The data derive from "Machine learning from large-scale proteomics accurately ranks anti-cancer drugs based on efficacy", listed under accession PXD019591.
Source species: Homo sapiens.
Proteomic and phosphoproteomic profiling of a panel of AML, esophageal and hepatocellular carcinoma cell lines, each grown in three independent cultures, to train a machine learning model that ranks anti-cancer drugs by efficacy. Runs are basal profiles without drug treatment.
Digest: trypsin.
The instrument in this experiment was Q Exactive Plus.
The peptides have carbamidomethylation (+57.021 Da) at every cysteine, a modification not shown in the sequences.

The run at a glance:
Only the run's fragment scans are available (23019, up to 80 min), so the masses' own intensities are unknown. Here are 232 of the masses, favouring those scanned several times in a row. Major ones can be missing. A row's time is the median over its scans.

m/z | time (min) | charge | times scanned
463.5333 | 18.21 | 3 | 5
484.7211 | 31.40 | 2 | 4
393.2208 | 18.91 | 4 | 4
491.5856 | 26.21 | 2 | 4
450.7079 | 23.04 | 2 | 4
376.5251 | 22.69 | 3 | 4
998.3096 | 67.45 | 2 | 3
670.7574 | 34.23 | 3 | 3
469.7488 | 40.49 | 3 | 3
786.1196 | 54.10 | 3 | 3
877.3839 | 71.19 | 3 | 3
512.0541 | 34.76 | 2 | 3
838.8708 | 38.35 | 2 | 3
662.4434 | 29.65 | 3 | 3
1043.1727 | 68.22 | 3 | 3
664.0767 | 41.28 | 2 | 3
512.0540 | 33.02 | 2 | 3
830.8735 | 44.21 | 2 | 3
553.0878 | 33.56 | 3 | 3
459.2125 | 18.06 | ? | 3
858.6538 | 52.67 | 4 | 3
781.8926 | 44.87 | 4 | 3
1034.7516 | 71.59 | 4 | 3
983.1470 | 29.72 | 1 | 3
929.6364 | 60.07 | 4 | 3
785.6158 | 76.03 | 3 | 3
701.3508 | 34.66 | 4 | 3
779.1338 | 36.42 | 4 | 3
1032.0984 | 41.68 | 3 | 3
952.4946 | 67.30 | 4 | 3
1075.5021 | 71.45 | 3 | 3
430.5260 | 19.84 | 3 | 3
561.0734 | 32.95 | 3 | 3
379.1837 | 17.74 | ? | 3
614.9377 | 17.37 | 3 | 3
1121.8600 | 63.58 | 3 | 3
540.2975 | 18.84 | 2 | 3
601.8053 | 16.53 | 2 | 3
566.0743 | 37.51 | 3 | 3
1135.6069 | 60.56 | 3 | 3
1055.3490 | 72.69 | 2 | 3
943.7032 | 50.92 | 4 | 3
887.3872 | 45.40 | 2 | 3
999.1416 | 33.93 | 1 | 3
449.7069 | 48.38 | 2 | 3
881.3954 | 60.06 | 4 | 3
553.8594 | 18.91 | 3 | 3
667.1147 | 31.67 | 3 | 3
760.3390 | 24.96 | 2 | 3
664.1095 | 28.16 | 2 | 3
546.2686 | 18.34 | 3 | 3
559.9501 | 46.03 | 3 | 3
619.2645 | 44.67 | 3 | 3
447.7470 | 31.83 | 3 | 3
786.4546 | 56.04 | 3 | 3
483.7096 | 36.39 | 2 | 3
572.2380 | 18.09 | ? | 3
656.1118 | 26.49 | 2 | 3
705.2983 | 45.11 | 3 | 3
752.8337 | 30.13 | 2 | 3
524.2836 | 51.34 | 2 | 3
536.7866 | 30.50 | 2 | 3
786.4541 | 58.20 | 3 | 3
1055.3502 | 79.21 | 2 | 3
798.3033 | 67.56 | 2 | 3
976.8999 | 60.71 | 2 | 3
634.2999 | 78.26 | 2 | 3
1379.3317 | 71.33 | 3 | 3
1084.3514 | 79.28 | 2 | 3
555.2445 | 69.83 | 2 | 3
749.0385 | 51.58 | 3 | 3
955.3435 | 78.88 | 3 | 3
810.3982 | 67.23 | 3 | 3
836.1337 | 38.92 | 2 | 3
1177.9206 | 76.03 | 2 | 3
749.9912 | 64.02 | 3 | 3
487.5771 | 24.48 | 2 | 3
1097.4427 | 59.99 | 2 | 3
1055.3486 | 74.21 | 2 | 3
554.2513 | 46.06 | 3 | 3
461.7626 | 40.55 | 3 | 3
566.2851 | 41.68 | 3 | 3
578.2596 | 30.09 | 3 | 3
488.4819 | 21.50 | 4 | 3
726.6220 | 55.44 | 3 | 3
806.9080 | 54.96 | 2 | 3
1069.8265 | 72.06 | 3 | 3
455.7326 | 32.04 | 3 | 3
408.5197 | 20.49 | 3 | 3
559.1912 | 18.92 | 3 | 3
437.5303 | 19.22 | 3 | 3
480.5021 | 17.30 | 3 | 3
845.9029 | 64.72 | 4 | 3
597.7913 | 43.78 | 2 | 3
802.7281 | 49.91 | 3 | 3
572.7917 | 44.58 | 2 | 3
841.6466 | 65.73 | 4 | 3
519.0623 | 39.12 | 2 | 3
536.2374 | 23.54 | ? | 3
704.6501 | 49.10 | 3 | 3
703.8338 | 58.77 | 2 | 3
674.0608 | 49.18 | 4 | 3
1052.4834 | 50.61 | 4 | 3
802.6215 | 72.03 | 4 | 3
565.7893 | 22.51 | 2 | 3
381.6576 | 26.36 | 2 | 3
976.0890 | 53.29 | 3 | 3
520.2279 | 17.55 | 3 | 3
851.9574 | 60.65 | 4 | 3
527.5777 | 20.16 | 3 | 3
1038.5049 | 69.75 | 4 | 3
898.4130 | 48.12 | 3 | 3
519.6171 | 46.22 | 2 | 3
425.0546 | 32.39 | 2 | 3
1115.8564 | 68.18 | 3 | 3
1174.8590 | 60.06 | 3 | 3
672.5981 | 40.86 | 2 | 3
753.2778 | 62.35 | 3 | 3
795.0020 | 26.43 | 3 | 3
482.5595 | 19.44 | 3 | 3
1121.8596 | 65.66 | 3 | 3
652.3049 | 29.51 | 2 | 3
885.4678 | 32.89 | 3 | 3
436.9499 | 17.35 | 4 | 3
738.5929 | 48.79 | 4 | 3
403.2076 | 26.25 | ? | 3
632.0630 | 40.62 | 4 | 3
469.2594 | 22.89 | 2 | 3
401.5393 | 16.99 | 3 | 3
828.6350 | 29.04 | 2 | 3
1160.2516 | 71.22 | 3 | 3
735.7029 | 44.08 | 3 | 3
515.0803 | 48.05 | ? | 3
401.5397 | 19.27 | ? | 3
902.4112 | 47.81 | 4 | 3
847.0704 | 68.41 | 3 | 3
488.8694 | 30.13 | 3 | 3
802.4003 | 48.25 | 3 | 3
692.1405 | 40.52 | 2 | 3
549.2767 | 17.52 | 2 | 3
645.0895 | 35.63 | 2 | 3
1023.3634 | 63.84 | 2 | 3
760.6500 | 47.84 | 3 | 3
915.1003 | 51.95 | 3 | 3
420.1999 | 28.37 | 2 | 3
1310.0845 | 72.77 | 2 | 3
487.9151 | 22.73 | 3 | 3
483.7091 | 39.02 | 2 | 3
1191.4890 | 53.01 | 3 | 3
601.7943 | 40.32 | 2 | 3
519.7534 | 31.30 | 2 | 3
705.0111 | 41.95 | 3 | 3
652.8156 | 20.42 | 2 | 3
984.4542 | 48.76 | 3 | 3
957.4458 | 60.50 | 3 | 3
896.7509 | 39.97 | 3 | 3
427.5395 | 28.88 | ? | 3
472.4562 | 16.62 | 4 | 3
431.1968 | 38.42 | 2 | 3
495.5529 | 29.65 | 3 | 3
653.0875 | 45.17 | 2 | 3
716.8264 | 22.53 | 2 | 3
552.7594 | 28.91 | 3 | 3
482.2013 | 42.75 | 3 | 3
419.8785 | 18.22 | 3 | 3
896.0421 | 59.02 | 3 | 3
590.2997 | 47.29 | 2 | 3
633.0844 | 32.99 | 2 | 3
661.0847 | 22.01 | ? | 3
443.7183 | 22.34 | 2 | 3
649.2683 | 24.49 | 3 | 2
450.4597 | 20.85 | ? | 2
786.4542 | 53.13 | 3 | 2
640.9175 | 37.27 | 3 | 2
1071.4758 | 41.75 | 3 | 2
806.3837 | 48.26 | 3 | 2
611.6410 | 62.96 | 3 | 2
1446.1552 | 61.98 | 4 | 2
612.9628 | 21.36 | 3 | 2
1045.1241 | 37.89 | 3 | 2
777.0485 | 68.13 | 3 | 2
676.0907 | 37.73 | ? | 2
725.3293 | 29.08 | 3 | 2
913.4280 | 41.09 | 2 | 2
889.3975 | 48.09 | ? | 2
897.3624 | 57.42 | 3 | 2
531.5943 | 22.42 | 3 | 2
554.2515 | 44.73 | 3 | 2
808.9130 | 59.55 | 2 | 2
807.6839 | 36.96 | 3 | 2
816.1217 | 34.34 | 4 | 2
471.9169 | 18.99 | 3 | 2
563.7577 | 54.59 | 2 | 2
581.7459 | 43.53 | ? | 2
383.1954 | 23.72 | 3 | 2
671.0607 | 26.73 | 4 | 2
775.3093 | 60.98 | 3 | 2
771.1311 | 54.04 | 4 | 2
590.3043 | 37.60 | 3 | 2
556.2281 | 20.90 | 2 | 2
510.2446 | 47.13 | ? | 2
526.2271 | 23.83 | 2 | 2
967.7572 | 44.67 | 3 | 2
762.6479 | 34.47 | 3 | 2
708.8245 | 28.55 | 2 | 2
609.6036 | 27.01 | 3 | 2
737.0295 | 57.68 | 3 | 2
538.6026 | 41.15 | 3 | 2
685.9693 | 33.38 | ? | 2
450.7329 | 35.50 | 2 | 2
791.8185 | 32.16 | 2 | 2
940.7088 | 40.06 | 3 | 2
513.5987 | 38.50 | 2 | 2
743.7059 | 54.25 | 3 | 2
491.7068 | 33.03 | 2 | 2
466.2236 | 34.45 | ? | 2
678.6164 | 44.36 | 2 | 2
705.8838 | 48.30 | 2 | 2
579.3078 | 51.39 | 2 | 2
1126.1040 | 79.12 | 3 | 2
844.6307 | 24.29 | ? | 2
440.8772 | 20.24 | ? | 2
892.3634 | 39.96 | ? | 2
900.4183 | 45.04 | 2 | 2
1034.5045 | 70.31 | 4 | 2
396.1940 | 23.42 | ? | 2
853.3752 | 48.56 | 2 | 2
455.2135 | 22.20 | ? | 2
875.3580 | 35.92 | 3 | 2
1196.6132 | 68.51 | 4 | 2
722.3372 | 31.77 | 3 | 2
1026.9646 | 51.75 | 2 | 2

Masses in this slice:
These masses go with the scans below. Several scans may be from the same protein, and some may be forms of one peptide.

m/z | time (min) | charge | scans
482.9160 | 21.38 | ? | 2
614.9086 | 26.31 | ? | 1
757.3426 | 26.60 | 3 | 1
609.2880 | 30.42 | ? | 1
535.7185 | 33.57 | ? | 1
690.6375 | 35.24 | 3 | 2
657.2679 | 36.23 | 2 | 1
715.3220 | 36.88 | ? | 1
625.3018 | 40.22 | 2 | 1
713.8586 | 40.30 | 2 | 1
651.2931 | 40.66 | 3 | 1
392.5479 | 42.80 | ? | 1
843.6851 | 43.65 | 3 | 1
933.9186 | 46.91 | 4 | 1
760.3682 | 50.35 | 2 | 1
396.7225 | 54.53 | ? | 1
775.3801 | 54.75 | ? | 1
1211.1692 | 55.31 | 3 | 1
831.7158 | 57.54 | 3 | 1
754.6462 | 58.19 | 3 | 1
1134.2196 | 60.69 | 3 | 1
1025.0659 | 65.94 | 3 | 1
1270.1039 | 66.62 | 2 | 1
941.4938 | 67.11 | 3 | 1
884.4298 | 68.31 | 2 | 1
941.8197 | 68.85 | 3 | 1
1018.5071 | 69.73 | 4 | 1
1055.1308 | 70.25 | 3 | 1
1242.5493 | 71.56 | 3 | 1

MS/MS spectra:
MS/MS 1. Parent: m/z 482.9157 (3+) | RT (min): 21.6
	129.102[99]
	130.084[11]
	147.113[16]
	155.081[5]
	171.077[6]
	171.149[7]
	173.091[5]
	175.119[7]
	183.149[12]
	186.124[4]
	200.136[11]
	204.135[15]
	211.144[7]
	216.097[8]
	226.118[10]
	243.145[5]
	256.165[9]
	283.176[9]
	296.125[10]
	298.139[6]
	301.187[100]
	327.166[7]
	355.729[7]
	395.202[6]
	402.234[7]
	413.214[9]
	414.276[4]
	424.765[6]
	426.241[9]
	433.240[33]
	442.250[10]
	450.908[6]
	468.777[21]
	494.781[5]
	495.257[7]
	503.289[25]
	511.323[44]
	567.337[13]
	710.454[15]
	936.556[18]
Proposed peptides:
1) TNKS[Phospho]PEAKPLPGK: 0.99
From: 28S rRNA (cytosine(4447)-C(5))-methyltransferase (NOP2, P46087)
Annotation: 129.10 -> y1-H2O | 130.08 -> y1-NH3 | 147.11 -> y1 | 155.08 -> internal PG | 183.15 -> internal PL-CO | 186.12 -> y2-H2O | 204.14 -> y2 | 211.14 -> internal PL | 216.10 -> b2 | 243.15 -> internal NK | 256.17 -> y5++ | 283.18 -> y3-H2O | 298.14 -> internal PEA | 301.19 -> y3 | 327.17 -> b3-NH3 | 355.73 -> y7++ | 413.21 -> b4-H3PO4 | 414.28 -> y4 | 468.78 -> y9++ | 503.29 -> y10-H3PO4++ | 511.32 -> y5 | 567.34 -> y11-H3PO4++ | 710.45 -> y7 | 936.56 -> y9

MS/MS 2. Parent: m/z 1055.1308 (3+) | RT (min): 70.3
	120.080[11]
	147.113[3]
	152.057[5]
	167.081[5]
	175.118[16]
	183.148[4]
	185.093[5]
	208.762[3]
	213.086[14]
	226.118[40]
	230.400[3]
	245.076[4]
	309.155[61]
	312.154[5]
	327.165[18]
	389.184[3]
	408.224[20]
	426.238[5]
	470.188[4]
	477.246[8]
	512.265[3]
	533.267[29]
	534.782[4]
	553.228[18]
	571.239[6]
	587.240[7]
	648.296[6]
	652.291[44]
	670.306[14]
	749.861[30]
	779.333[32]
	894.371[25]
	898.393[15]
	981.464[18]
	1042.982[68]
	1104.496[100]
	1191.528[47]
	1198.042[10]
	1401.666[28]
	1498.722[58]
Proposed peptides:
1) DEPQTVPDVPSFGES[Phospho]PPLSPIDMDTQER: 0.70
2) DEPQTVPDVPS[Phospho]FGESPPLSPIDMDTQER: 0.30
Positional isomers that this scan does not fully resolve.
From: Transcription factor JunD (JUND, P17535)
Annotation for the leading candidate: 120.08 -> immonium F | 167.08 -> internal PS-H2O | 175.12 -> y1 | 185.09 -> internal PS | 213.09 -> internal PD | 226.12 -> internal PQ | 245.08 -> b2 | 309.16 -> internal PQT-H2O | 312.15 -> internal VPD | 327.17 -> internal PQT | 389.18 -> internal PSFG | 470.19 -> b4 | 533.27 -> y4 | 553.23 -> b5-H2O | 571.24 -> b5 | 648.30 -> y5 | 652.29 -> b6-H2O | 670.31 -> b6 | 749.86 -> y13++ | 779.33 -> y6 | 894.37 -> y7 | 981.46 -> b9 | 1042.98 -> y19-H3PO4++ | 1104.50 -> y9 | 1191.53 -> y10 | 1401.67 -> y12 | 1498.72 -> y13

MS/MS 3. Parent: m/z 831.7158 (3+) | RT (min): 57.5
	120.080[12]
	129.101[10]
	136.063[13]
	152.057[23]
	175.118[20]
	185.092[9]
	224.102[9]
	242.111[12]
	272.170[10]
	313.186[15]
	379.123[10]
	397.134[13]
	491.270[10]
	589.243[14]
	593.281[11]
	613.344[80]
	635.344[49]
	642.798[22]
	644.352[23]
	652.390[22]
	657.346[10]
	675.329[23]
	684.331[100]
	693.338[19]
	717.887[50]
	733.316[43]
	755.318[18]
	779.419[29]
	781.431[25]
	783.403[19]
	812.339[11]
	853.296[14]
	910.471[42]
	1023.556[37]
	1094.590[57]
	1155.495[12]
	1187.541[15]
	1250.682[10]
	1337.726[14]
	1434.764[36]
Proposed peptides:
1) QESSSS[Phospho]LEMPSGVALEEGAHVLR: 0.25
2) QESS[Phospho]SSLEMPSGVALEEGAHVLR: 0.25
3) QESSS[Phospho]SLEMPSGVALEEGAHVLR: 0.20
4) QES[Phospho]SSSLEMPSGVALEEGAHVLR: 0.20
Positional isomers that this scan does not fully resolve.
From: Trafficking protein particle complex subunit 10 (TRAPPC10, P48553)
Annotation for the leading candidate: 175.12 -> y1 | 224.10 -> internal PSG-H2O | 242.11 -> internal PSG | 652.39 -> y6 | 717.89 -> y14++ | 781.43 -> y7 | 783.40 -> y15++ | 910.47 -> y8 | 1023.56 -> y9 | 1094.59 -> y10 | 1250.68 -> y12 | 1337.73 -> y13 | 1434.76 -> y14

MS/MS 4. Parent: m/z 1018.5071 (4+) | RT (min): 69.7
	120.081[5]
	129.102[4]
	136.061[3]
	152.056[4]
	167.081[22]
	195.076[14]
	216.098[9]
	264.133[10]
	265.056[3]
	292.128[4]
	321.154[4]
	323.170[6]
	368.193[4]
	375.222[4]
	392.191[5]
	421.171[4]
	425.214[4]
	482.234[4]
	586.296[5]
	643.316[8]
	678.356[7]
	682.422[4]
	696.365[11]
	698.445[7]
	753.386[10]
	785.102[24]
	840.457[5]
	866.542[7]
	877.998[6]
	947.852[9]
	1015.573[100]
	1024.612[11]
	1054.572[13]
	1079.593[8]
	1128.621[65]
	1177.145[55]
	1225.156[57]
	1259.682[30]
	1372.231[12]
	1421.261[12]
Proposed peptides:
1) GGTLGGGTLGPPS[Phospho]PPGAPS[Phospho]PPEPGGEIELVFRPHPLLVEK: 0.35
2) GGTLGGGT[Phospho]LGPPSPPGAPS[Phospho]PPEPGGEIELVFRPHPLLVEK: 0.10
3) GGTLGGGT[Phospho]LGPPS[Phospho]PPGAPSPPEPGGEIELVFRPHPLLVEK: 0.05
Positional isomers that this scan does not fully resolve.
From: E3 ubiquitin-protein ligase RING1 (RING1, Q06587), if the peptide is right
Annotation for the leading candidate: 120.08 -> immonium F | 129.10 -> y1-H2O | 216.10 -> b3 | 265.06 -> internal PS[Phospho] | 323.17 -> internal PPGA | 368.19 -> b5-H2O | 375.22 -> y3 | 425.21 -> b6-H2O | 482.23 -> b7-H2O | 696.37 -> b9-H2O | 698.45 -> y6 | 753.39 -> b10-H2O | 785.10 -> y21+++ | 1015.57 -> y18++ | 1128.62 -> y20++ | 1177.15 -> y21++ | 1421.26 -> y27-H3PO4++

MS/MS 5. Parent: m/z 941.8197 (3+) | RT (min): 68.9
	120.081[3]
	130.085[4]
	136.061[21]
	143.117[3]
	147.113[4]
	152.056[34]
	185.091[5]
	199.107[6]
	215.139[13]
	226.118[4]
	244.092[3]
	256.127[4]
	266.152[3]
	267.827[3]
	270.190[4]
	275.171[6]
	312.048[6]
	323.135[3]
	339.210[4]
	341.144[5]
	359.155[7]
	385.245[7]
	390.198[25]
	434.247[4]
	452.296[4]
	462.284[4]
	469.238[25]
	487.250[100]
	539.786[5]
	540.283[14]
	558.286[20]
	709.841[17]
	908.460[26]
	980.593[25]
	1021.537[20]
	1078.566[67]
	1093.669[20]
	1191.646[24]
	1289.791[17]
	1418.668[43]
Proposed peptides:
1) RLS[Phospho]LTSGLIGILTPSSSSSSQLAPN[Deamidated]GAK: 0.90
From: Protein mono-ADP-ribosyltransferase PARP8 (PARP8, Q8N3A8)
Annotation: 130.09 -> y1-NH3 | 147.11 -> y1 | 185.09 -> internal PS | 199.11 -> internal TP | 215.14 -> internal LT | 244.09 -> internal N[Deamidated]GA | 270.19 -> b2 | 275.17 -> y3 | 339.21 -> b3-H3PO4 | 341.14 -> internal APN[Deamidated]G | 359.16 -> internal PSSS | 385.25 -> internal GILT | 390.20 -> y4 | 452.30 -> b4-H3PO4 | 462.28 -> b9-H3PO4++ | 487.25 -> y5 | 539.79 -> b10++ | 558.29 -> y6 | 709.84 -> y15++ | 908.46 -> b8 | 980.59 -> b10-H3PO4 | 1021.54 -> b9 | 1078.57 -> b10 | 1093.67 -> b11-H3PO4 | 1191.65 -> b11 | 1418.67 -> y15

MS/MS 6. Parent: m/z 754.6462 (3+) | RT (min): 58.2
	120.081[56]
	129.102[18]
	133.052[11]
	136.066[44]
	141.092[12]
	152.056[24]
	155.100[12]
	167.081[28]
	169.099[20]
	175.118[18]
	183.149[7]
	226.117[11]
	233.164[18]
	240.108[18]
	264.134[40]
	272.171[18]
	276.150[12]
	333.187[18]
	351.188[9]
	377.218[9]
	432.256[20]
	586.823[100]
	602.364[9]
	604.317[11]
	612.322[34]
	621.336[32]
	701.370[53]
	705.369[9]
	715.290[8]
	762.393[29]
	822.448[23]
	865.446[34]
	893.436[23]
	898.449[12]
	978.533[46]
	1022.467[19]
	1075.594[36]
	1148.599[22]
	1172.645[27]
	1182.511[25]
Proposed peptides:
1) S[Phospho]LDGSGSEPAVCEMCGIVGTR: 0.50
2) SLDGSGS[Phospho]EPAVCEMCGIVGTR: 0.20
3) SLDGS[Phospho]GSEPAVCEMCGIVGTR: 0.15
Positional isomers that this scan does not fully resolve.
From: Lethal(3)malignant brain tumor-like protein 2 (L3MBTL2, Q969R5)
Annotation for the leading candidate: 175.12 -> y1 | 333.19 -> y3 | 432.26 -> y4 | 602.36 -> y6 | 715.29 -> b8-H3PO4 | 762.39 -> y7 | 893.44 -> y8 | 1022.47 -> y9 | 1182.51 -> y10

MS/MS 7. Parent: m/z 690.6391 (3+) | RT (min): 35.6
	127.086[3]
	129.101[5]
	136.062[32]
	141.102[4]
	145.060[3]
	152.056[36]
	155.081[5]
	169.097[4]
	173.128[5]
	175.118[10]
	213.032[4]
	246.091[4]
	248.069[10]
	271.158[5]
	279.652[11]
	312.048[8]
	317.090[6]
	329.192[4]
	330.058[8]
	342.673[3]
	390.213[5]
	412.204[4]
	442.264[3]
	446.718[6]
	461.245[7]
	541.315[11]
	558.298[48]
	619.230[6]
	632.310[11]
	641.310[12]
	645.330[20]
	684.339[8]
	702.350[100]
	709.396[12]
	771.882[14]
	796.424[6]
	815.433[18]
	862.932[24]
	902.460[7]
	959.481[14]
Proposed peptides:
1) SCS[Phospho]IDRSPGAGSLGSPASQR: 0.85
2) SCSIDRS[Phospho]PGAGSLGSPASQR: 0.10
Positional isomers that this scan does not fully resolve.
From: LIM domain kinase 1 (LIMK1, P53667)
Annotation for the leading candidate: 127.09 -> internal PG-CO | 141.10 -> internal PA-CO | 145.06 -> internal GS | 155.08 -> internal PG | 169.10 -> internal PA | 175.12 -> y1 | 248.07 -> b2 | 279.65 -> y5++ | 317.09 -> b3-H3PO4 | 342.67 -> y7-H2O++ | 390.21 -> y3 | 461.25 -> y4 | 558.30 -> y5 | 619.23 -> b12-H2O++ | 645.33 -> y6 | 684.34 -> y7-H2O | 702.35 -> y7 | 771.88 -> y16++ | 815.43 -> y8 | 862.93 -> y18-H3PO4++ | 902.46 -> y9 | 959.48 -> y10

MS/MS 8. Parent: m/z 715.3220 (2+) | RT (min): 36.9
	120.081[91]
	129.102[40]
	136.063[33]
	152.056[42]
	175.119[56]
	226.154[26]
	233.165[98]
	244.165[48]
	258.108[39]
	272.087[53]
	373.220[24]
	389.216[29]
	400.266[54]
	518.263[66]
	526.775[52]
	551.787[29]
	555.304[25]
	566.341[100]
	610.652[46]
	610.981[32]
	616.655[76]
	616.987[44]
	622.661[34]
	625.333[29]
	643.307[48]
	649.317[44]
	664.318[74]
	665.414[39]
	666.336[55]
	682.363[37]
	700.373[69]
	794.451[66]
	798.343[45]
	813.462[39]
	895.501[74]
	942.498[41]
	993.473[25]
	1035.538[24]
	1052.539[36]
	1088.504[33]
Proposed peptides:
1) DSSFTEVPRS[Phospho]PK: 0.90
From: Isoform 2 of Supervillin (SVIL, O95425-2) (or a close relative)
Annotation: 120.08 -> immonium F | 129.10 -> y1-H2O | 226.15 -> y2-H2O | 244.17 -> y2 | 272.09 -> b3-H2O | 566.34 -> y5-H3PO4 | 664.32 -> y5 | 665.41 -> y6-H3PO4 | 666.34 -> parent-H3PO4++ | 794.45 -> y7-H3PO4 | 895.50 -> y8-H3PO4 | 993.47 -> y8 | 1088.50 -> b10-H3PO4

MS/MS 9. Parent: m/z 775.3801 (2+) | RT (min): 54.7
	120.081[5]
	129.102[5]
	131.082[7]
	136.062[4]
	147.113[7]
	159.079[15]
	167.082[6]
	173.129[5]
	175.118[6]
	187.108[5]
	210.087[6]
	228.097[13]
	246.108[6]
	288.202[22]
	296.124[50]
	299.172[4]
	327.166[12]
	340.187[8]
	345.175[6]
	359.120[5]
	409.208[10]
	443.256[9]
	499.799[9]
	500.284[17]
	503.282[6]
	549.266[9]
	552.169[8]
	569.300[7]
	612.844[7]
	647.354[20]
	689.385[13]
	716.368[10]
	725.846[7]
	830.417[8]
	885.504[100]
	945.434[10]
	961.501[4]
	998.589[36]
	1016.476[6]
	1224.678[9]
Proposed peptides:
1) ASS[Phospho]PELPVSVENIK: 0.99
From: Lethal(3)malignant brain tumor-like protein 2 (L3MBTL2, Q969R5)
Annotation: 129.10 -> y1-H2O | 131.08 -> a2 | 147.11 -> y1 | 159.08 -> b2 | 187.11 -> internal VS | 228.10 -> b3-H3PO4 | 340.19 -> internal PEL | 443.26 -> y8++ | 499.80 -> y9++ | 503.28 -> y4 | 552.17 -> b5 | 612.84 -> y11++ | 647.35 -> y12-H3PO4++ | 689.39 -> y6 | 885.50 -> y8 | 998.59 -> y9 | 1224.68 -> y11

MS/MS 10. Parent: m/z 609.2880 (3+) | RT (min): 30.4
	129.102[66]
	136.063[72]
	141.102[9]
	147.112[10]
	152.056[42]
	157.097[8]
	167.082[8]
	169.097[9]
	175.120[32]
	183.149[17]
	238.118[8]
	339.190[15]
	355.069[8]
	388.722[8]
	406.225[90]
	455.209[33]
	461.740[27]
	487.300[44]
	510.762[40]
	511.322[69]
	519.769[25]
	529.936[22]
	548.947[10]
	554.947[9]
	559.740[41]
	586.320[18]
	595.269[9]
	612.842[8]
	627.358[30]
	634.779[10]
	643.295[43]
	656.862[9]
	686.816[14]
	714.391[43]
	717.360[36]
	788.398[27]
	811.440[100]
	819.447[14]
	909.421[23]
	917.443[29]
Proposed peptides:
1) KIDAGTMAEPSAS[Phospho]PSKR: 0.98
From: Uncharacterized protein C9orf40 (C9orf40, Q8IXQ3)
Annotation: 175.12 -> y1 | 406.23 -> y8-H3PO4++ | 455.21 -> y8++ | 487.30 -> y4 | 586.32 -> b6 | 627.36 -> y6-H3PO4 | 714.39 -> y7-H3PO4 | 717.36 -> b7 | 788.40 -> b8 | 811.44 -> y8-H3PO4 | 909.42 -> y8 | 917.44 -> b9

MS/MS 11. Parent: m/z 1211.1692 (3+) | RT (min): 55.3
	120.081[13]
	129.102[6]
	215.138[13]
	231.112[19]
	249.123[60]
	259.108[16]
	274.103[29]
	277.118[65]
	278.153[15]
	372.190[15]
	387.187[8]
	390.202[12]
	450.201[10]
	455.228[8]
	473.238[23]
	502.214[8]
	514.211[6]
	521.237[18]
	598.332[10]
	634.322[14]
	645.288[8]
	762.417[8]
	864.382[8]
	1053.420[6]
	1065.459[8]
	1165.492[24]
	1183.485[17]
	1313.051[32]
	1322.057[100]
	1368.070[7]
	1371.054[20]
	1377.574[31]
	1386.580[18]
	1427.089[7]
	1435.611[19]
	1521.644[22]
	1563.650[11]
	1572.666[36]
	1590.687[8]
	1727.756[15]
Proposed peptides:
1) EFITGDVEPTDAESEWHS[Phospho]ENEEEEKLAGDMK: 0.90
From: Nucleosome assembly protein 1-like 4 (NAP1L4, Q99733)
Annotation: 120.08 -> immonium F | 129.10 -> y1-H2O | 215.14 -> internal IT | 249.12 -> a2 | 259.11 -> b2-H2O | 274.10 -> internal TGD | 277.12 -> b2 | 278.15 -> y2 | 372.19 -> b3-H2O | 387.19 -> internal EEK | 390.20 -> b3 | 450.20 -> y4 | 473.24 -> b4-H2O | 514.21 -> internal PTDAE | 521.24 -> y5 | 634.32 -> y6 | 645.29 -> b6-H2O | 762.42 -> y7 | 864.38 -> y15-H3PO4++ | 1065.46 -> y18-H3PO4++ | 1165.49 -> y20-H3PO4++ | 1371.05 -> y23++ | 1572.67 -> y28-H3PO4++ | 1590.69 -> y14-H3PO4 | 1727.76 -> y15-H3PO4

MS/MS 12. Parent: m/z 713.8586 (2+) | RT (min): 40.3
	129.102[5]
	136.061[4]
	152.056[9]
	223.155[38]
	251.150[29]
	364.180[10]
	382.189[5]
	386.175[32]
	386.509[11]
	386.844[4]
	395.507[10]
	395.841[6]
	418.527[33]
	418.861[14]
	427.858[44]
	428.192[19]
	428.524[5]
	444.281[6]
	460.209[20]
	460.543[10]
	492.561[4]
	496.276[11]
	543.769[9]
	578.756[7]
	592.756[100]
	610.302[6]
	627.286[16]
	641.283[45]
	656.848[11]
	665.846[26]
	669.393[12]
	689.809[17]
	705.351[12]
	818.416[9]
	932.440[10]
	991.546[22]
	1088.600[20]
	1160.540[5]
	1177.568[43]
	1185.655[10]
Proposed peptides:
1) HIMIDLGTGNNNK: 0.90
From: Thioredoxin-like protein 4A (TXNL4A, P83876)
Annotation: 129.10 -> y1-H2O | 223.16 -> a2 | 251.15 -> b2 | 364.18 -> b3-H2O | 382.19 -> b3 | 610.30 -> b5 | 705.35 -> parent-NH3++ | 932.44 -> y9

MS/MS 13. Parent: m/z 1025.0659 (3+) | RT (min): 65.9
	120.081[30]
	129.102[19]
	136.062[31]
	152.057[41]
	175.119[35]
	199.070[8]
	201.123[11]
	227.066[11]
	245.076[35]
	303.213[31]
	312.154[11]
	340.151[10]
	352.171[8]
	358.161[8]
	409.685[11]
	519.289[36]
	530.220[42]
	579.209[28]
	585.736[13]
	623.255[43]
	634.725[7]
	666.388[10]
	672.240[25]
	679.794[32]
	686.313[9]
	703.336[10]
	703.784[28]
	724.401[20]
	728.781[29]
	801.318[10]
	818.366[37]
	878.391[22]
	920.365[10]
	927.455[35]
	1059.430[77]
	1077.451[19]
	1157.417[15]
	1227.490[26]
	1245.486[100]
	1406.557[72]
Proposed peptides:
1) EDLESMDKEVDDILGEGS[Phospho]DDS[Phospho]DSEKR: 0.90
From: RNA polymerase II subunit A C-terminal domain phosphatase (CTDP1, Q9Y5B0)
Annotation: 175.12 -> y1 | 227.07 -> b2-H2O | 245.08 -> b2 | 303.21 -> y2 | 340.15 -> b3-H2O | 352.17 -> y6-H3PO4++ | 358.16 -> b3 | 409.69 -> y7-H3PO4++ | 519.29 -> y4 | 530.22 -> b9-H2O++ | 579.21 -> y10-H3PO4++ | 672.24 -> y12-H3PO4++ | 703.34 -> y6-H3PO4 | 703.78 -> b12++ | 728.78 -> y13-H3PO4++ | 801.32 -> y6 | 818.37 -> y7-H3PO4 | 1059.43 -> b9-H2O | 1077.45 -> b9 | 1157.42 -> y10-H3PO4 | 1406.56 -> b12

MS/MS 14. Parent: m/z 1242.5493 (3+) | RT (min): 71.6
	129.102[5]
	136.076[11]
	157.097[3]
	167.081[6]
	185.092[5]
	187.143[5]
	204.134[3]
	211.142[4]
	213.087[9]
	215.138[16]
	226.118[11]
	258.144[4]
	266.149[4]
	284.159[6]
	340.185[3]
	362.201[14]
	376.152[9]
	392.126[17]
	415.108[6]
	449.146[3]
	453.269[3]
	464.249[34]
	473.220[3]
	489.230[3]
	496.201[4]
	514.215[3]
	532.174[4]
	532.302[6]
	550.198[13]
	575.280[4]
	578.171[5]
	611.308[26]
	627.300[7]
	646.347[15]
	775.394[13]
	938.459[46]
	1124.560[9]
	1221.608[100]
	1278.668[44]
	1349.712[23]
Proposed peptides:
1) TLDS[Phospho]DISCPLLESDLAYSDDDVPSVYENGLSQK: 0.35
2) TLDSDIS[Phospho]CPLLESDLAYSDDDVPSVYENGLSQK: 0.20
3) TLDSDISCPLLESDLAYS[Phospho]DDDVPSVYENGLSQK: 0.20
4) TLDSDISCPLLES[Phospho]DLAYSDDDVPSVYENGLSQK: 0.10
Positional isomers that this scan does not fully resolve.
From: ATPase family AAA domain-containing protein 2 (ATAD2, Q6PL18)
Annotation for the leading candidate: 129.10 -> y1-H2O | 136.08 -> immonium Y | 157.10 -> internal PS-CO | 167.08 -> internal PS-H2O | 185.09 -> internal PS | 187.14 -> a2 | 211.14 -> internal PL | 215.14 -> b2 | 258.14 -> y2-NH3 | 266.15 -> internal VPS-H2O | 284.16 -> internal VPS | 362.20 -> y3 | 453.27 -> internal PLLE | 514.22 -> b5-H3PO4 | 532.30 -> y5 | 611.31 -> y11++ | 627.30 -> b6-H3PO4 | 646.35 -> y6 | 775.39 -> y7 | 938.46 -> y8 | 1124.56 -> y10 | 1221.61 -> y11

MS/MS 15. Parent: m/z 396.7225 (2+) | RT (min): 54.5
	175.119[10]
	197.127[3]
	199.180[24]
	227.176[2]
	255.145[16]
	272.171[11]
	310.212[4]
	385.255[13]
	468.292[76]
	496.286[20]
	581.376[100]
Proposed peptides:
1) [Gln->pyro-Glu]-QAPAGLPR: 0.75
From: Zinc finger protein 777 (ZNF777, Q9ULD5), if the peptide is right
Annotation: 175.12 -> y1 | 255.15 -> y2-NH3 | 272.17 -> y2 | 385.26 -> y3 | 496.29 -> y5-NH3

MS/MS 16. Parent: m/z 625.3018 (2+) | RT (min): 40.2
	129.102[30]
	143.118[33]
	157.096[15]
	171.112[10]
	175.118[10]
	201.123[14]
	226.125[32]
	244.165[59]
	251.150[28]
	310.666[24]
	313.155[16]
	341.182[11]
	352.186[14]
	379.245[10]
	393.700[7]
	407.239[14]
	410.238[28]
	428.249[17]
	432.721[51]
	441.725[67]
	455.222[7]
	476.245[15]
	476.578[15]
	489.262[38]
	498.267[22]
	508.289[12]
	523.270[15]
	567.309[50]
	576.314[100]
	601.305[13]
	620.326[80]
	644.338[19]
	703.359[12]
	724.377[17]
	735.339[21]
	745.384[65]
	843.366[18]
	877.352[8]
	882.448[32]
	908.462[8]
Proposed peptides:
1) GVLHTFS[Phospho]PSPK: 0.95
From: Transcriptional repressor p66-alpha (GATAD2A, Q86YP4)
Annotation: 129.10 -> a2 | 157.10 -> b2 | 244.17 -> y2 | 251.15 -> internal LH | 379.25 -> a4 | 407.24 -> b4 | 410.24 -> y4-H2O | 428.25 -> y4 | 441.73 -> y8-H3PO4++ | 498.27 -> y9-H3PO4++ | 508.29 -> b5 | 576.31 -> parent-H3PO4++ | 644.34 -> y6-H3PO4 | 724.38 -> b7-H3PO4 | 745.38 -> y7-H3PO4 | 843.37 -> y7 | 882.45 -> y8-H3PO4 | 908.46 -> b9-H3PO4

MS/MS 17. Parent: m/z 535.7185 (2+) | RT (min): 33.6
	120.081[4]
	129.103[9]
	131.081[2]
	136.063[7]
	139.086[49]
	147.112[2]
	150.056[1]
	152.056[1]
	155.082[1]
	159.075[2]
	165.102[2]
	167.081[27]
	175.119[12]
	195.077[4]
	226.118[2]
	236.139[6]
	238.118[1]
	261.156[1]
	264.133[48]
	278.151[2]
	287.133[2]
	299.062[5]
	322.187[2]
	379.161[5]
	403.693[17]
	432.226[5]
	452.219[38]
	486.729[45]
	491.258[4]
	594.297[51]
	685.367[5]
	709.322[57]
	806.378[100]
Proposed peptides:
1) S[Phospho]PPDGQSFR: 0.99
From: SH3 domain-binding protein 2 (SH3BP2, P78314)
Annotation: 120.08 -> immonium F | 167.08 -> b2-H3PO4 | 175.12 -> y1 | 264.13 -> b3-H3PO4 | 322.19 -> y2 | 379.16 -> b4-H3PO4 | 403.69 -> y7++ | 452.22 -> y8++ | 486.73 -> parent-H3PO4++ | 594.30 -> y5 | 709.32 -> y6 | 806.38 -> y7

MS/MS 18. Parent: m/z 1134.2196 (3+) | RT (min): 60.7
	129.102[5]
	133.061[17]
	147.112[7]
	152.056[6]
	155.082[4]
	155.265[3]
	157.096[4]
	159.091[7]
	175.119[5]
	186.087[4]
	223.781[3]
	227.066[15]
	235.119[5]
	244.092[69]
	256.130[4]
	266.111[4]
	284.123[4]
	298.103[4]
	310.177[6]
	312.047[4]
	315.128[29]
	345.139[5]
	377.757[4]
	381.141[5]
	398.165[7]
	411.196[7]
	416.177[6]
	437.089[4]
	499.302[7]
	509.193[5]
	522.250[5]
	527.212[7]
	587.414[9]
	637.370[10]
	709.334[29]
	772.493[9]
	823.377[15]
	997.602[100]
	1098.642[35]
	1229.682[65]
Proposed peptides:
1) DQATENTS[Phospho]PLNTPHTSANLVMTPQGQLLTLK: 0.40
2) DQATENTSPLNT[Phospho]PHTSANLVMTPQGQLLTLK: 0.25
3) DQATENTSPLNTPHTS[Phospho]ANLVMTPQGQLLTLK: 0.10
4) DQATENTSPLNTPHT[Phospho]SANLVMTPQGQLLTLK: 0.05
Positional isomers that this scan does not fully resolve.
From: MAX gene-associated protein (MGA, Q8IWI9)
Annotation for the leading candidate: 129.10 -> y1-H2O | 147.11 -> y1 | 186.09 -> internal AN | 227.07 -> b2-NH3 | 235.12 -> internal PH | 244.09 -> b2 | 298.10 -> b3-NH3 | 315.13 -> b3 | 345.14 -> internal TEN | 398.17 -> b4-H2O | 411.20 -> internal PQGQ | 416.18 -> b4 | 499.30 -> y9++ | 527.21 -> b5-H2O | 587.41 -> y5 | 637.37 -> internal PQGQLL | 772.49 -> y7 | 997.60 -> y9 | 1098.64 -> y10 | 1229.68 -> y11

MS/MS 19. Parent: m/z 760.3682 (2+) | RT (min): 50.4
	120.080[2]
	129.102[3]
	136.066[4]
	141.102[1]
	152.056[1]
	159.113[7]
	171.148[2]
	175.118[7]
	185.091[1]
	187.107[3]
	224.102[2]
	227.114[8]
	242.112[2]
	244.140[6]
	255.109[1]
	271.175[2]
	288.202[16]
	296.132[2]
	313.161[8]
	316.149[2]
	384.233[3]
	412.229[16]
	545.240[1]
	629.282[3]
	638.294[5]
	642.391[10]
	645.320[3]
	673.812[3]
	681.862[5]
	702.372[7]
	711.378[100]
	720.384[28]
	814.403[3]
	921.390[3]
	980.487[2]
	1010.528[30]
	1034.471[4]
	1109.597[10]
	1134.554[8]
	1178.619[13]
Proposed peptides:
1) SRS[Phospho]VPVSFYEIR: 0.99
From: Rho guanine nucleotide exchange factor 18 (ARHGEF18, Q6ZSZ5)
Annotation: 120.08 -> immonium F | 159.11 -> internal VS-CO | 175.12 -> y1 | 187.11 -> internal VS | 227.11 -> b2-NH3 | 244.14 -> b2 | 271.18 -> y2-NH3 | 288.20 -> y2 | 313.16 -> b3-H3PO4 | 412.23 -> b4-H3PO4 | 711.38 -> parent-H3PO4++ | 814.40 -> y6 | 1010.53 -> y8 | 1109.60 -> y9 | 1134.55 -> b10-H3PO4 | 1178.62 -> y10-H3PO4

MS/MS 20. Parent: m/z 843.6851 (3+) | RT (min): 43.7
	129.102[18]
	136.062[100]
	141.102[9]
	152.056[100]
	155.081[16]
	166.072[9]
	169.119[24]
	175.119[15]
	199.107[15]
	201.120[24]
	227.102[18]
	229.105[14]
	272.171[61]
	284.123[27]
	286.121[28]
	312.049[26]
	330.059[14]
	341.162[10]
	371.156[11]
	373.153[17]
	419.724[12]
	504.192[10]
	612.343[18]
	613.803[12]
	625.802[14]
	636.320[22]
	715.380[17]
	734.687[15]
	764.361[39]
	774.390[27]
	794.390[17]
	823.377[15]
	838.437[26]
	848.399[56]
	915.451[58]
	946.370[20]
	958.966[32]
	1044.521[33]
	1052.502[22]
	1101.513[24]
Proposed peptides:
1) MPGMSPANPSLHS[Phospho]PVPDASHS[Phospho]PR: 0.70
2) MPGMSPANPSLHS[Phospho]PVPDAS[Phospho]HSPR: 0.10
3) MPGMSPANPS[Phospho]LHSPVPDASHS[Phospho]PR: 0.10
Positional isomers that this scan does not fully resolve.
From: Mediator of RNA polymerase II transcription subunit 14 (MED14, O60244)
Annotation for the leading candidate: 175.12 -> y1 | 229.11 -> b2 | 272.17 -> y2 | 284.12 -> internal PDA | 286.12 -> b3 | 371.16 -> internal PDAS | 373.15 -> internal PGMS | 504.19 -> b5 | 636.32 -> y6-H3PO4 | 823.38 -> y15-H3PO4++ | 848.40 -> y8-H3PO4 | 946.37 -> y8 | 1044.52 -> y10-H3PO4

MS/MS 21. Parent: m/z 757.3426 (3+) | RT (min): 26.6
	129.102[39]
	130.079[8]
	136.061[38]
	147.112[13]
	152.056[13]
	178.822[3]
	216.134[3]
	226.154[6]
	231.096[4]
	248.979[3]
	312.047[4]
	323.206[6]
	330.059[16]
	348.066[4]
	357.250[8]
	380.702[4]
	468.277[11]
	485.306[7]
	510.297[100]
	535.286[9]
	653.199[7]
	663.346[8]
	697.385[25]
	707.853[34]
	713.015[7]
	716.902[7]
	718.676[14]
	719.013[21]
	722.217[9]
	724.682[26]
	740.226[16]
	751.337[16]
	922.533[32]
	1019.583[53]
Proposed peptides:
1) EEDCHS[Phospho]PTSKPPKPDQPLK: 0.85
From: Eukaryotic translation initiation factor 4B (EIF4B, P23588)
Annotation: 129.10 -> y1-H2O | 147.11 -> y1 | 216.13 -> internal SK | 226.15 -> internal KP | 231.10 -> a2 | 323.21 -> internal KPP | 357.25 -> y3 | 468.28 -> y4-NH3 | 485.31 -> y4 | 510.30 -> y9++ | 535.29 -> internal PPKPD | 653.20 -> b5-H2O | 663.35 -> internal PPKPDQ | 697.39 -> y6 | 716.90 -> y13++ | 724.68 -> parent-H3PO4+++ | 740.23 -> b6-H3PO4 | 751.34 -> parent-H2O+++ | 922.53 -> y8 | 1019.58 -> y9

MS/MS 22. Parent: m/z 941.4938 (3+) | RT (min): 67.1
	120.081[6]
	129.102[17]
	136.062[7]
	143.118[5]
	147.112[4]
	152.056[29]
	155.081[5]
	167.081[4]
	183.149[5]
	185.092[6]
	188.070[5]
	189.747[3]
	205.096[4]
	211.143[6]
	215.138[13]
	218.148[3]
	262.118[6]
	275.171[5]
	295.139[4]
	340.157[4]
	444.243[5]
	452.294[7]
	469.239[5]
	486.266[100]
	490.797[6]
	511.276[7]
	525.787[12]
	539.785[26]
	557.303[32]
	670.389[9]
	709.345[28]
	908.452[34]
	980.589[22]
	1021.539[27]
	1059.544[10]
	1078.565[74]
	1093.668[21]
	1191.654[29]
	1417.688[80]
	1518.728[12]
Relative to scan 5, this peptide measures about 0.98 Da lighter. The peaks in common include that scan's b8, b9, b10, b10++, b11, y1 and y3. Shifted by that mass, divided by the ion's charge: that scan's y5 to 486.27, y6 to 557.30, y15 to 1417.69, y15++ to 709.35.
Proposed peptides:
1) RLS[Phospho]LTSGLIGILTPSSSSSSQLAPNGAK: 0.70
2) RLSLTS[Phospho]GLIGILTPSSSSSSQLAPNGAK: 0.20
3) RLSLT[Phospho]SGLIGILTPSSSSSSQLAPNGAK: 0.10
Positional isomers that this scan does not fully resolve.
From: Protein mono-ADP-ribosyltransferase PARP8 (PARP8, Q8N3A8)
Annotation for the leading candidate: 129.10 -> y1-H2O | 147.11 -> y1 | 167.08 -> internal PS-H2O | 185.09 -> internal PS | 215.14 -> internal LT | 218.15 -> y2 | 275.17 -> y3 | 452.29 -> b4-H3PO4 | 469.24 -> y5-NH3 | 486.27 -> y5 | 490.80 -> b10-H3PO4++ | 511.28 -> b9++ | 539.79 -> b10++ | 557.30 -> y6 | 670.39 -> y7 | 709.35 -> y15++ | 908.45 -> b8 | 980.59 -> b10-H3PO4 | 1021.54 -> b9 | 1059.54 -> y11 | 1078.57 -> b10 | 1093.67 -> b11-H3PO4 | 1191.65 -> b11 | 1417.69 -> y15 | 1518.73 -> y16

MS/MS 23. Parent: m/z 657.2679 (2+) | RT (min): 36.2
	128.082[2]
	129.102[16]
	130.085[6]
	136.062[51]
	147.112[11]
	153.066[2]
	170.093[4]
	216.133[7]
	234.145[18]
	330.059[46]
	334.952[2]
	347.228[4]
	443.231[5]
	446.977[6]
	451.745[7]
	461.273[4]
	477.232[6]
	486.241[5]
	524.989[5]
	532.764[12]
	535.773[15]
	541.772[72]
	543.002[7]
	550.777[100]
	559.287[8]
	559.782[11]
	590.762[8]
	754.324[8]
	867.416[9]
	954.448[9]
Proposed peptides:
1) QS[Phospho]SS[Phospho]RFNLSK: 0.30
2) QSS[Phospho]S[Phospho]RFNLSK: 0.30
3) QS[Phospho]S[Phospho]SRFNLSK: 0.30
Positional isomers that this scan does not fully resolve.
From: Serine/threonine-protein phosphatase 2A 56 kDa regulatory subunit delta isoform (PPP2R5D, Q14738)
Annotation for the leading candidate: 129.10 -> y1-H2O | 130.09 -> y1-NH3 | 147.11 -> y1 | 216.13 -> y2-H2O | 234.15 -> y2 | 347.23 -> y3 | 461.27 -> y4

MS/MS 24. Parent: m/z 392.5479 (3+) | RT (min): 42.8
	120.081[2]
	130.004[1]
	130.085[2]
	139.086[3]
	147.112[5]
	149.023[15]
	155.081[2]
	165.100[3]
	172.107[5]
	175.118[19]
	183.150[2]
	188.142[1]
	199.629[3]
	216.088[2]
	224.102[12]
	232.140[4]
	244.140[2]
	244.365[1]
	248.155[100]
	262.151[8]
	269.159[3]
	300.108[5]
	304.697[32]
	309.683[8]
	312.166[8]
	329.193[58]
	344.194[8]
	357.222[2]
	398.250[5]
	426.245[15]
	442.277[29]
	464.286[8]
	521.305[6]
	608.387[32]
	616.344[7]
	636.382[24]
Proposed peptides:
1) RSLS[Phospho]PILPGR: 0.99
From: Rho guanine nucleotide exchange factor 18 (ARHGEF18, Q6ZSZ5)
Annotation: 165.10 -> y3++ | 175.12 -> y1 | 232.14 -> y2 | 244.14 -> b2 | 262.15 -> b5-H3PO4++ | 312.17 -> y3-NH3 | 329.19 -> y3 | 357.22 -> b3 | 426.25 -> b4-H3PO4 | 442.28 -> y4 | 636.38 -> b6-H3PO4

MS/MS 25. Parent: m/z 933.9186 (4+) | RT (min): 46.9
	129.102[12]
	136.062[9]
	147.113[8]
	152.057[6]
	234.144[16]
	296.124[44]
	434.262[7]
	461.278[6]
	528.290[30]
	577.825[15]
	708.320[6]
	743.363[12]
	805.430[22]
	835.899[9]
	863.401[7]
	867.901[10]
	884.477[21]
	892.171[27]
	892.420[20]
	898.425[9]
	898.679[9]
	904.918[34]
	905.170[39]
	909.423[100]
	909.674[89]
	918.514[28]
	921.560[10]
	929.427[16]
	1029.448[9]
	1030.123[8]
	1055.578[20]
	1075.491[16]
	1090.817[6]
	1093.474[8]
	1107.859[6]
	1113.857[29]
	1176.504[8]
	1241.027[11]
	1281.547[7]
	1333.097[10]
Proposed peptides:
1) S[Phospho]PEGEQEDRPGLHAYEKEDSDEVHLEELSLSK: 0.90
From: Lymphocyte-specific protein 1 (LSP1, P33241)
Annotation: 129.10 -> y1-H2O | 147.11 -> y1 | 234.14 -> y2 | 296.12 -> b3-H3PO4 | 434.26 -> y4 | 528.29 -> y9++ | 577.83 -> y10++ | 805.43 -> y7 | 867.90 -> y30++++ | 892.17 -> y31++++ | 892.42 -> y31++++ isotope | 909.42 -> parent-H3PO4++++ | 909.67 -> parent-H3PO4++++ isotope | 918.51 -> y8 | 1055.58 -> y9 | 1113.86 -> y29+++ | 1176.50 -> b21-H3PO4++ | 1241.03 -> b22-H3PO4++

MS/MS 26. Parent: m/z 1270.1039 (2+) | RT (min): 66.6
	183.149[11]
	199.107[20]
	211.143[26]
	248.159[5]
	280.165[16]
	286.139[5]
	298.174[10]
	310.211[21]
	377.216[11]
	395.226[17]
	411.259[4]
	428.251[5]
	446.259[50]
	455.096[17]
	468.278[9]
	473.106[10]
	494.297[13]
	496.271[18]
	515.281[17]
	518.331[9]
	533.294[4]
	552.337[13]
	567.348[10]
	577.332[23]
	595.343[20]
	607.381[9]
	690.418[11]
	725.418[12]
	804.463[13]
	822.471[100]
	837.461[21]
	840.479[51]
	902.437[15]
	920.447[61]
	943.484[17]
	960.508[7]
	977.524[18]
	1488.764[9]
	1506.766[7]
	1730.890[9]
Proposed peptides:
1) TPSPLVLEGTIEQSS[Phospho]PPLS[Phospho]PTTK: 0.60
2) TPSPLVLEGT[Phospho]IEQSSPPLS[Phospho]PTTK: 0.20
3) TPSPLVLEGTIEQS[Phospho]SPPLS[Phospho]PTTK: 0.10
Positional isomers that this scan does not fully resolve.
From: Lymphocyte-specific protein 1 (LSP1, P33241)
Annotation for the leading candidate: 183.15 -> internal PL-CO | 199.11 -> b2 | 211.14 -> internal PL | 248.16 -> y2 | 280.17 -> internal SPL-H2O | 286.14 -> b3 | 298.17 -> internal SPL | 310.21 -> internal PLV | 395.23 -> internal PSPL | 428.25 -> y4-H2O | 446.26 -> y4 | 468.28 -> a5 | 494.30 -> internal PSPLV | 496.27 -> b5 | 515.28 -> y5-H3PO4 | 552.34 -> internal PLVLE | 567.35 -> a6 | 577.33 -> b6-H2O | 595.34 -> b6 | 607.38 -> internal PSPLVL | 690.42 -> b7-H2O | 725.42 -> y7-H3PO4 | 822.47 -> y8-H3PO4 | 837.46 -> b8 | 902.44 -> y8-H2O | 920.45 -> y8 | 977.52 -> b10-H2O

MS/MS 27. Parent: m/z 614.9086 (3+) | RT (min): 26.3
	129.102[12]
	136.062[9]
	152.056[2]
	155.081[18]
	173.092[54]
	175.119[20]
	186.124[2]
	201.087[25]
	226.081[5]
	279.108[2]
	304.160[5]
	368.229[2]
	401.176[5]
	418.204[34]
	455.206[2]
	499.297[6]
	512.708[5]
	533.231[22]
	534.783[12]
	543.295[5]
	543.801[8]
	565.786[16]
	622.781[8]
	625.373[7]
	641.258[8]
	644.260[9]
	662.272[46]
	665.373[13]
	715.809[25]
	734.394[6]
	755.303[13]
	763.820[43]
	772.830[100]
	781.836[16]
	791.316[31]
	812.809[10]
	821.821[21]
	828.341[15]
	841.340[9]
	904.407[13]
Proposed peptides:
1) AENGERS[Phospho]DLEEDNER: 0.99
From: Zinc finger CCCH domain-containing protein 15 (ZC3H15, Q8WU90)
Annotation: 173.09 -> a2 | 175.12 -> y1 | 201.09 -> b2 | 304.16 -> y2 | 401.18 -> y3-NH3 | 418.20 -> y3 | 533.23 -> y4 | 622.78 -> y10-H3PO4++ | 644.26 -> y5-H2O | 662.27 -> y5 | 715.81 -> y12-H3PO4++ | 772.83 -> y13-H3PO4++ | 791.32 -> y6 | 812.81 -> y13-H2O++ | 821.82 -> y13++ | 841.34 -> b8-H3PO4 | 904.41 -> y7

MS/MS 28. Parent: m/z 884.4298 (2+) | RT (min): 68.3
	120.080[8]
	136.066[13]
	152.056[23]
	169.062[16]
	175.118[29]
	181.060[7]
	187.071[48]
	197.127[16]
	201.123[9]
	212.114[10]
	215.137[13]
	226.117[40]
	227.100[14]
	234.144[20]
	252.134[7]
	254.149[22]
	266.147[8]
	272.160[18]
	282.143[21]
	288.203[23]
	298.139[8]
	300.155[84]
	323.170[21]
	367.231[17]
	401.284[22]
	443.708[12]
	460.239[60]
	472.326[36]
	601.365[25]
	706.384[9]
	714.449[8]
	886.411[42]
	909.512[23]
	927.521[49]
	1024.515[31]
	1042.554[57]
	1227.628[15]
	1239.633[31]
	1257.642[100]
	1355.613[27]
Proposed peptides:
1) EGLISQDGS[Phospho]SLEALLR: 0.60
2) EGLISQDGSS[Phospho]LEALLR: 0.40
Positional isomers that this scan does not fully resolve.
From: Zinc finger protein ubi-d4 (DPF2, Q92785)
Annotation for the leading candidate: 169.06 -> b2-H2O | 175.12 -> y1 | 187.07 -> b2 | 201.12 -> internal IS | 272.16 -> a3 | 282.14 -> b3-H2O | 288.20 -> y2 | 300.16 -> b3 | 401.28 -> y3 | 472.33 -> y4 | 601.37 -> y5 | 714.45 -> y6 | 927.52 -> y9-H3PO4 | 1042.55 -> y10-H3PO4 | 1257.64 -> y12-H3PO4 | 1355.61 -> y12

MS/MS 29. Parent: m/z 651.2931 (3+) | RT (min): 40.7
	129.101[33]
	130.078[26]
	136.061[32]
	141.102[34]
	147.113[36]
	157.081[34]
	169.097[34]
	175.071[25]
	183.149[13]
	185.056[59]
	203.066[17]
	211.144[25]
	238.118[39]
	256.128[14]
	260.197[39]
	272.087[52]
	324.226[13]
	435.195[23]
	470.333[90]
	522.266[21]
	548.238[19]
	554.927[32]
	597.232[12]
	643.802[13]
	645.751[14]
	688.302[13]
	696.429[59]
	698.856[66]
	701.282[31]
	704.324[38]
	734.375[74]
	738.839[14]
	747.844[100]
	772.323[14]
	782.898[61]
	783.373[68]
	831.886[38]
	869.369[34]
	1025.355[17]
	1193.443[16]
Proposed peptides:
1) DSSPASGTDRDS[Phospho]PEPLLK: 0.90
2) DSSPASGT[Phospho]DRDSPEPLLK: 0.05
Positional isomers that this scan does not fully resolve.
From: Homeobox protein HMX3 (HMX3, A6NHT5)
Annotation for the leading candidate: 129.10 -> y1-H2O | 141.10 -> internal PA-CO | 147.11 -> y1 | 169.10 -> internal PA | 175.07 -> a2 | 183.15 -> internal PL-CO | 185.06 -> b2-H2O | 203.07 -> b2 | 211.14 -> internal PL | 238.12 -> internal SPA-H2O | 256.13 -> internal SPA | 260.20 -> y2 | 272.09 -> b3-H2O | 324.23 -> internal PLL | 470.33 -> y4 | 554.93 -> y15+++ | 696.43 -> y6 | 698.86 -> y13-H3PO4++ | 704.32 -> y12++ | 734.38 -> y14-H3PO4++ | 738.84 -> y13-H2O++ | 747.84 -> y13++ | 782.90 -> y15-H3PO4++ | 831.89 -> y15++

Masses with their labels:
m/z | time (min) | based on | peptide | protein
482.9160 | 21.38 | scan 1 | TNKS[Phospho]PEAKPLPGK | NOP2
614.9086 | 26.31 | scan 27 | AENGERS[Phospho]DLEEDNER | ZC3H15
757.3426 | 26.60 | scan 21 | EEDCHS[Phospho]PTSKPPKPDQPLK | EIF4B
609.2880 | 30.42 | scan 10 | KIDAGTMAEPSAS[Phospho]PSKR | C9orf40
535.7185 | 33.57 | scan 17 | S[Phospho]PPDGQSFR | SH3BP2
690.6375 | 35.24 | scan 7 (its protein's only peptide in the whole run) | SCS[Phospho]IDRSPGAGSLGSPASQR (site uncertain) | LIMK1 (rests on one peptide)
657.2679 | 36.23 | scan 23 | QS[Phospho]SS[Phospho]RFNLSK (site uncertain) | PPP2R5D
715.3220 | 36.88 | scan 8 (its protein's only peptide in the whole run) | DSSFTEVPRS[Phospho]PK | SVIL (or a close relative) (rests on one peptide)
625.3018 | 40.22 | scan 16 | GVLHTFS[Phospho]PSPK | GATAD2A
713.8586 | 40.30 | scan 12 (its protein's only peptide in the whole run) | HIMIDLGTGNNNK | TXNL4A (rests on one peptide)
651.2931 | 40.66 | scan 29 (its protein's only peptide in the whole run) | DSSPASGTDRDS[Phospho]PEPLLK (site uncertain) | HMX3 (rests on one peptide)
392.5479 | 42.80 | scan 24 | RSLS[Phospho]PILPGR | ARHGEF18
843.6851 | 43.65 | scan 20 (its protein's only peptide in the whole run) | MPGMSPANPSLHS[Phospho]PVPDASHS[Phospho]PR (site uncertain) | MED14 (rests on one peptide)
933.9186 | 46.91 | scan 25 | S[Phospho]PEGEQEDRPGLHAYEKEDSDEVHLEELSLSK | LSP1
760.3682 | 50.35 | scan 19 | SRS[Phospho]VPVSFYEIR | ARHGEF18
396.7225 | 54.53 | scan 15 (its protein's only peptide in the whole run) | [Gln->pyro-Glu]-QAPAGLPR (uncertain) | ZNF777, if the peptide is right (rests on one peptide)
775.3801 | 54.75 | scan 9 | ASS[Phospho]PELPVSVENIK | L3MBTL2
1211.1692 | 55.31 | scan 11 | EFITGDVEPTDAESEWHS[Phospho]ENEEEEKLAGDMK | NAP1L4
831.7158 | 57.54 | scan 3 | QESSSS[Phospho]LEMPSGVALEEGAHVLR (site uncertain) | TRAPPC10
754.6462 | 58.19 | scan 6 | S[Phospho]LDGSGSEPAVCEMCGIVGTR (site uncertain) | L3MBTL2
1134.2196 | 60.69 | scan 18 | DQATENTS[Phospho]PLNTPHTSANLVMTPQGQLLTLK (site uncertain) | MGA
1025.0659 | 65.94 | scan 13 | EDLESMDKEVDDILGEGS[Phospho]DDS[Phospho]DSEKR | CTDP1
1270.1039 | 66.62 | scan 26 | TPSPLVLEGTIEQSS[Phospho]PPLS[Phospho]PTTK (site uncertain) | LSP1
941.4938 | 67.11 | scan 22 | RLS[Phospho]LTSGLIGILTPSSSSSSQLAPNGAK (site uncertain) | PARP8
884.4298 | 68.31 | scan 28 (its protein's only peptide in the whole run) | EGLISQDGS[Phospho]SLEALLR (site uncertain) | DPF2 (rests on one peptide)
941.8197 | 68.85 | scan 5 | RLS[Phospho]LTSGLIGILTPSSSSSSQLAPN[Deamidated]GAK | PARP8
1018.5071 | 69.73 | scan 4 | GGTLGGGTLGPPS[Phospho]PPGAPS[Phospho]PPEPGGEIELVFRPHPLLVEK (only a guess) | RING1, if the peptide is right
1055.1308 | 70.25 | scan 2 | DEPQTVPDVPSFGES[Phospho]PPLSPIDMDTQER (site uncertain) | JUND
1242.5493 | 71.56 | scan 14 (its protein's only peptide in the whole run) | TLDS[Phospho]DISCPLLESDLAYSDDDVPSVYENGLSQK (site uncertain) | ATAD2 (rests on one peptide)

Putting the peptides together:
- Scans 6 and 9: 2 peptides of Lethal(3)malignant brain tumor-like protein 2 (L3MBTL2, Q969R5). These scans cover residues 79-99 and 687-700 of its 705 residues.
- Scans 19 and 24: 2 peptides of Rho guanine nucleotide exchange factor 18 (ARHGEF18, Q6ZSZ5). These scans cover residues 153-164 and 1288-1297 of its 1361 residues.
- Scans 25 and 26: 2 peptides of Lymphocyte-specific protein 1 (LSP1, P33241). These scans cover residues 111-142 and 175-197 of its 339 residues.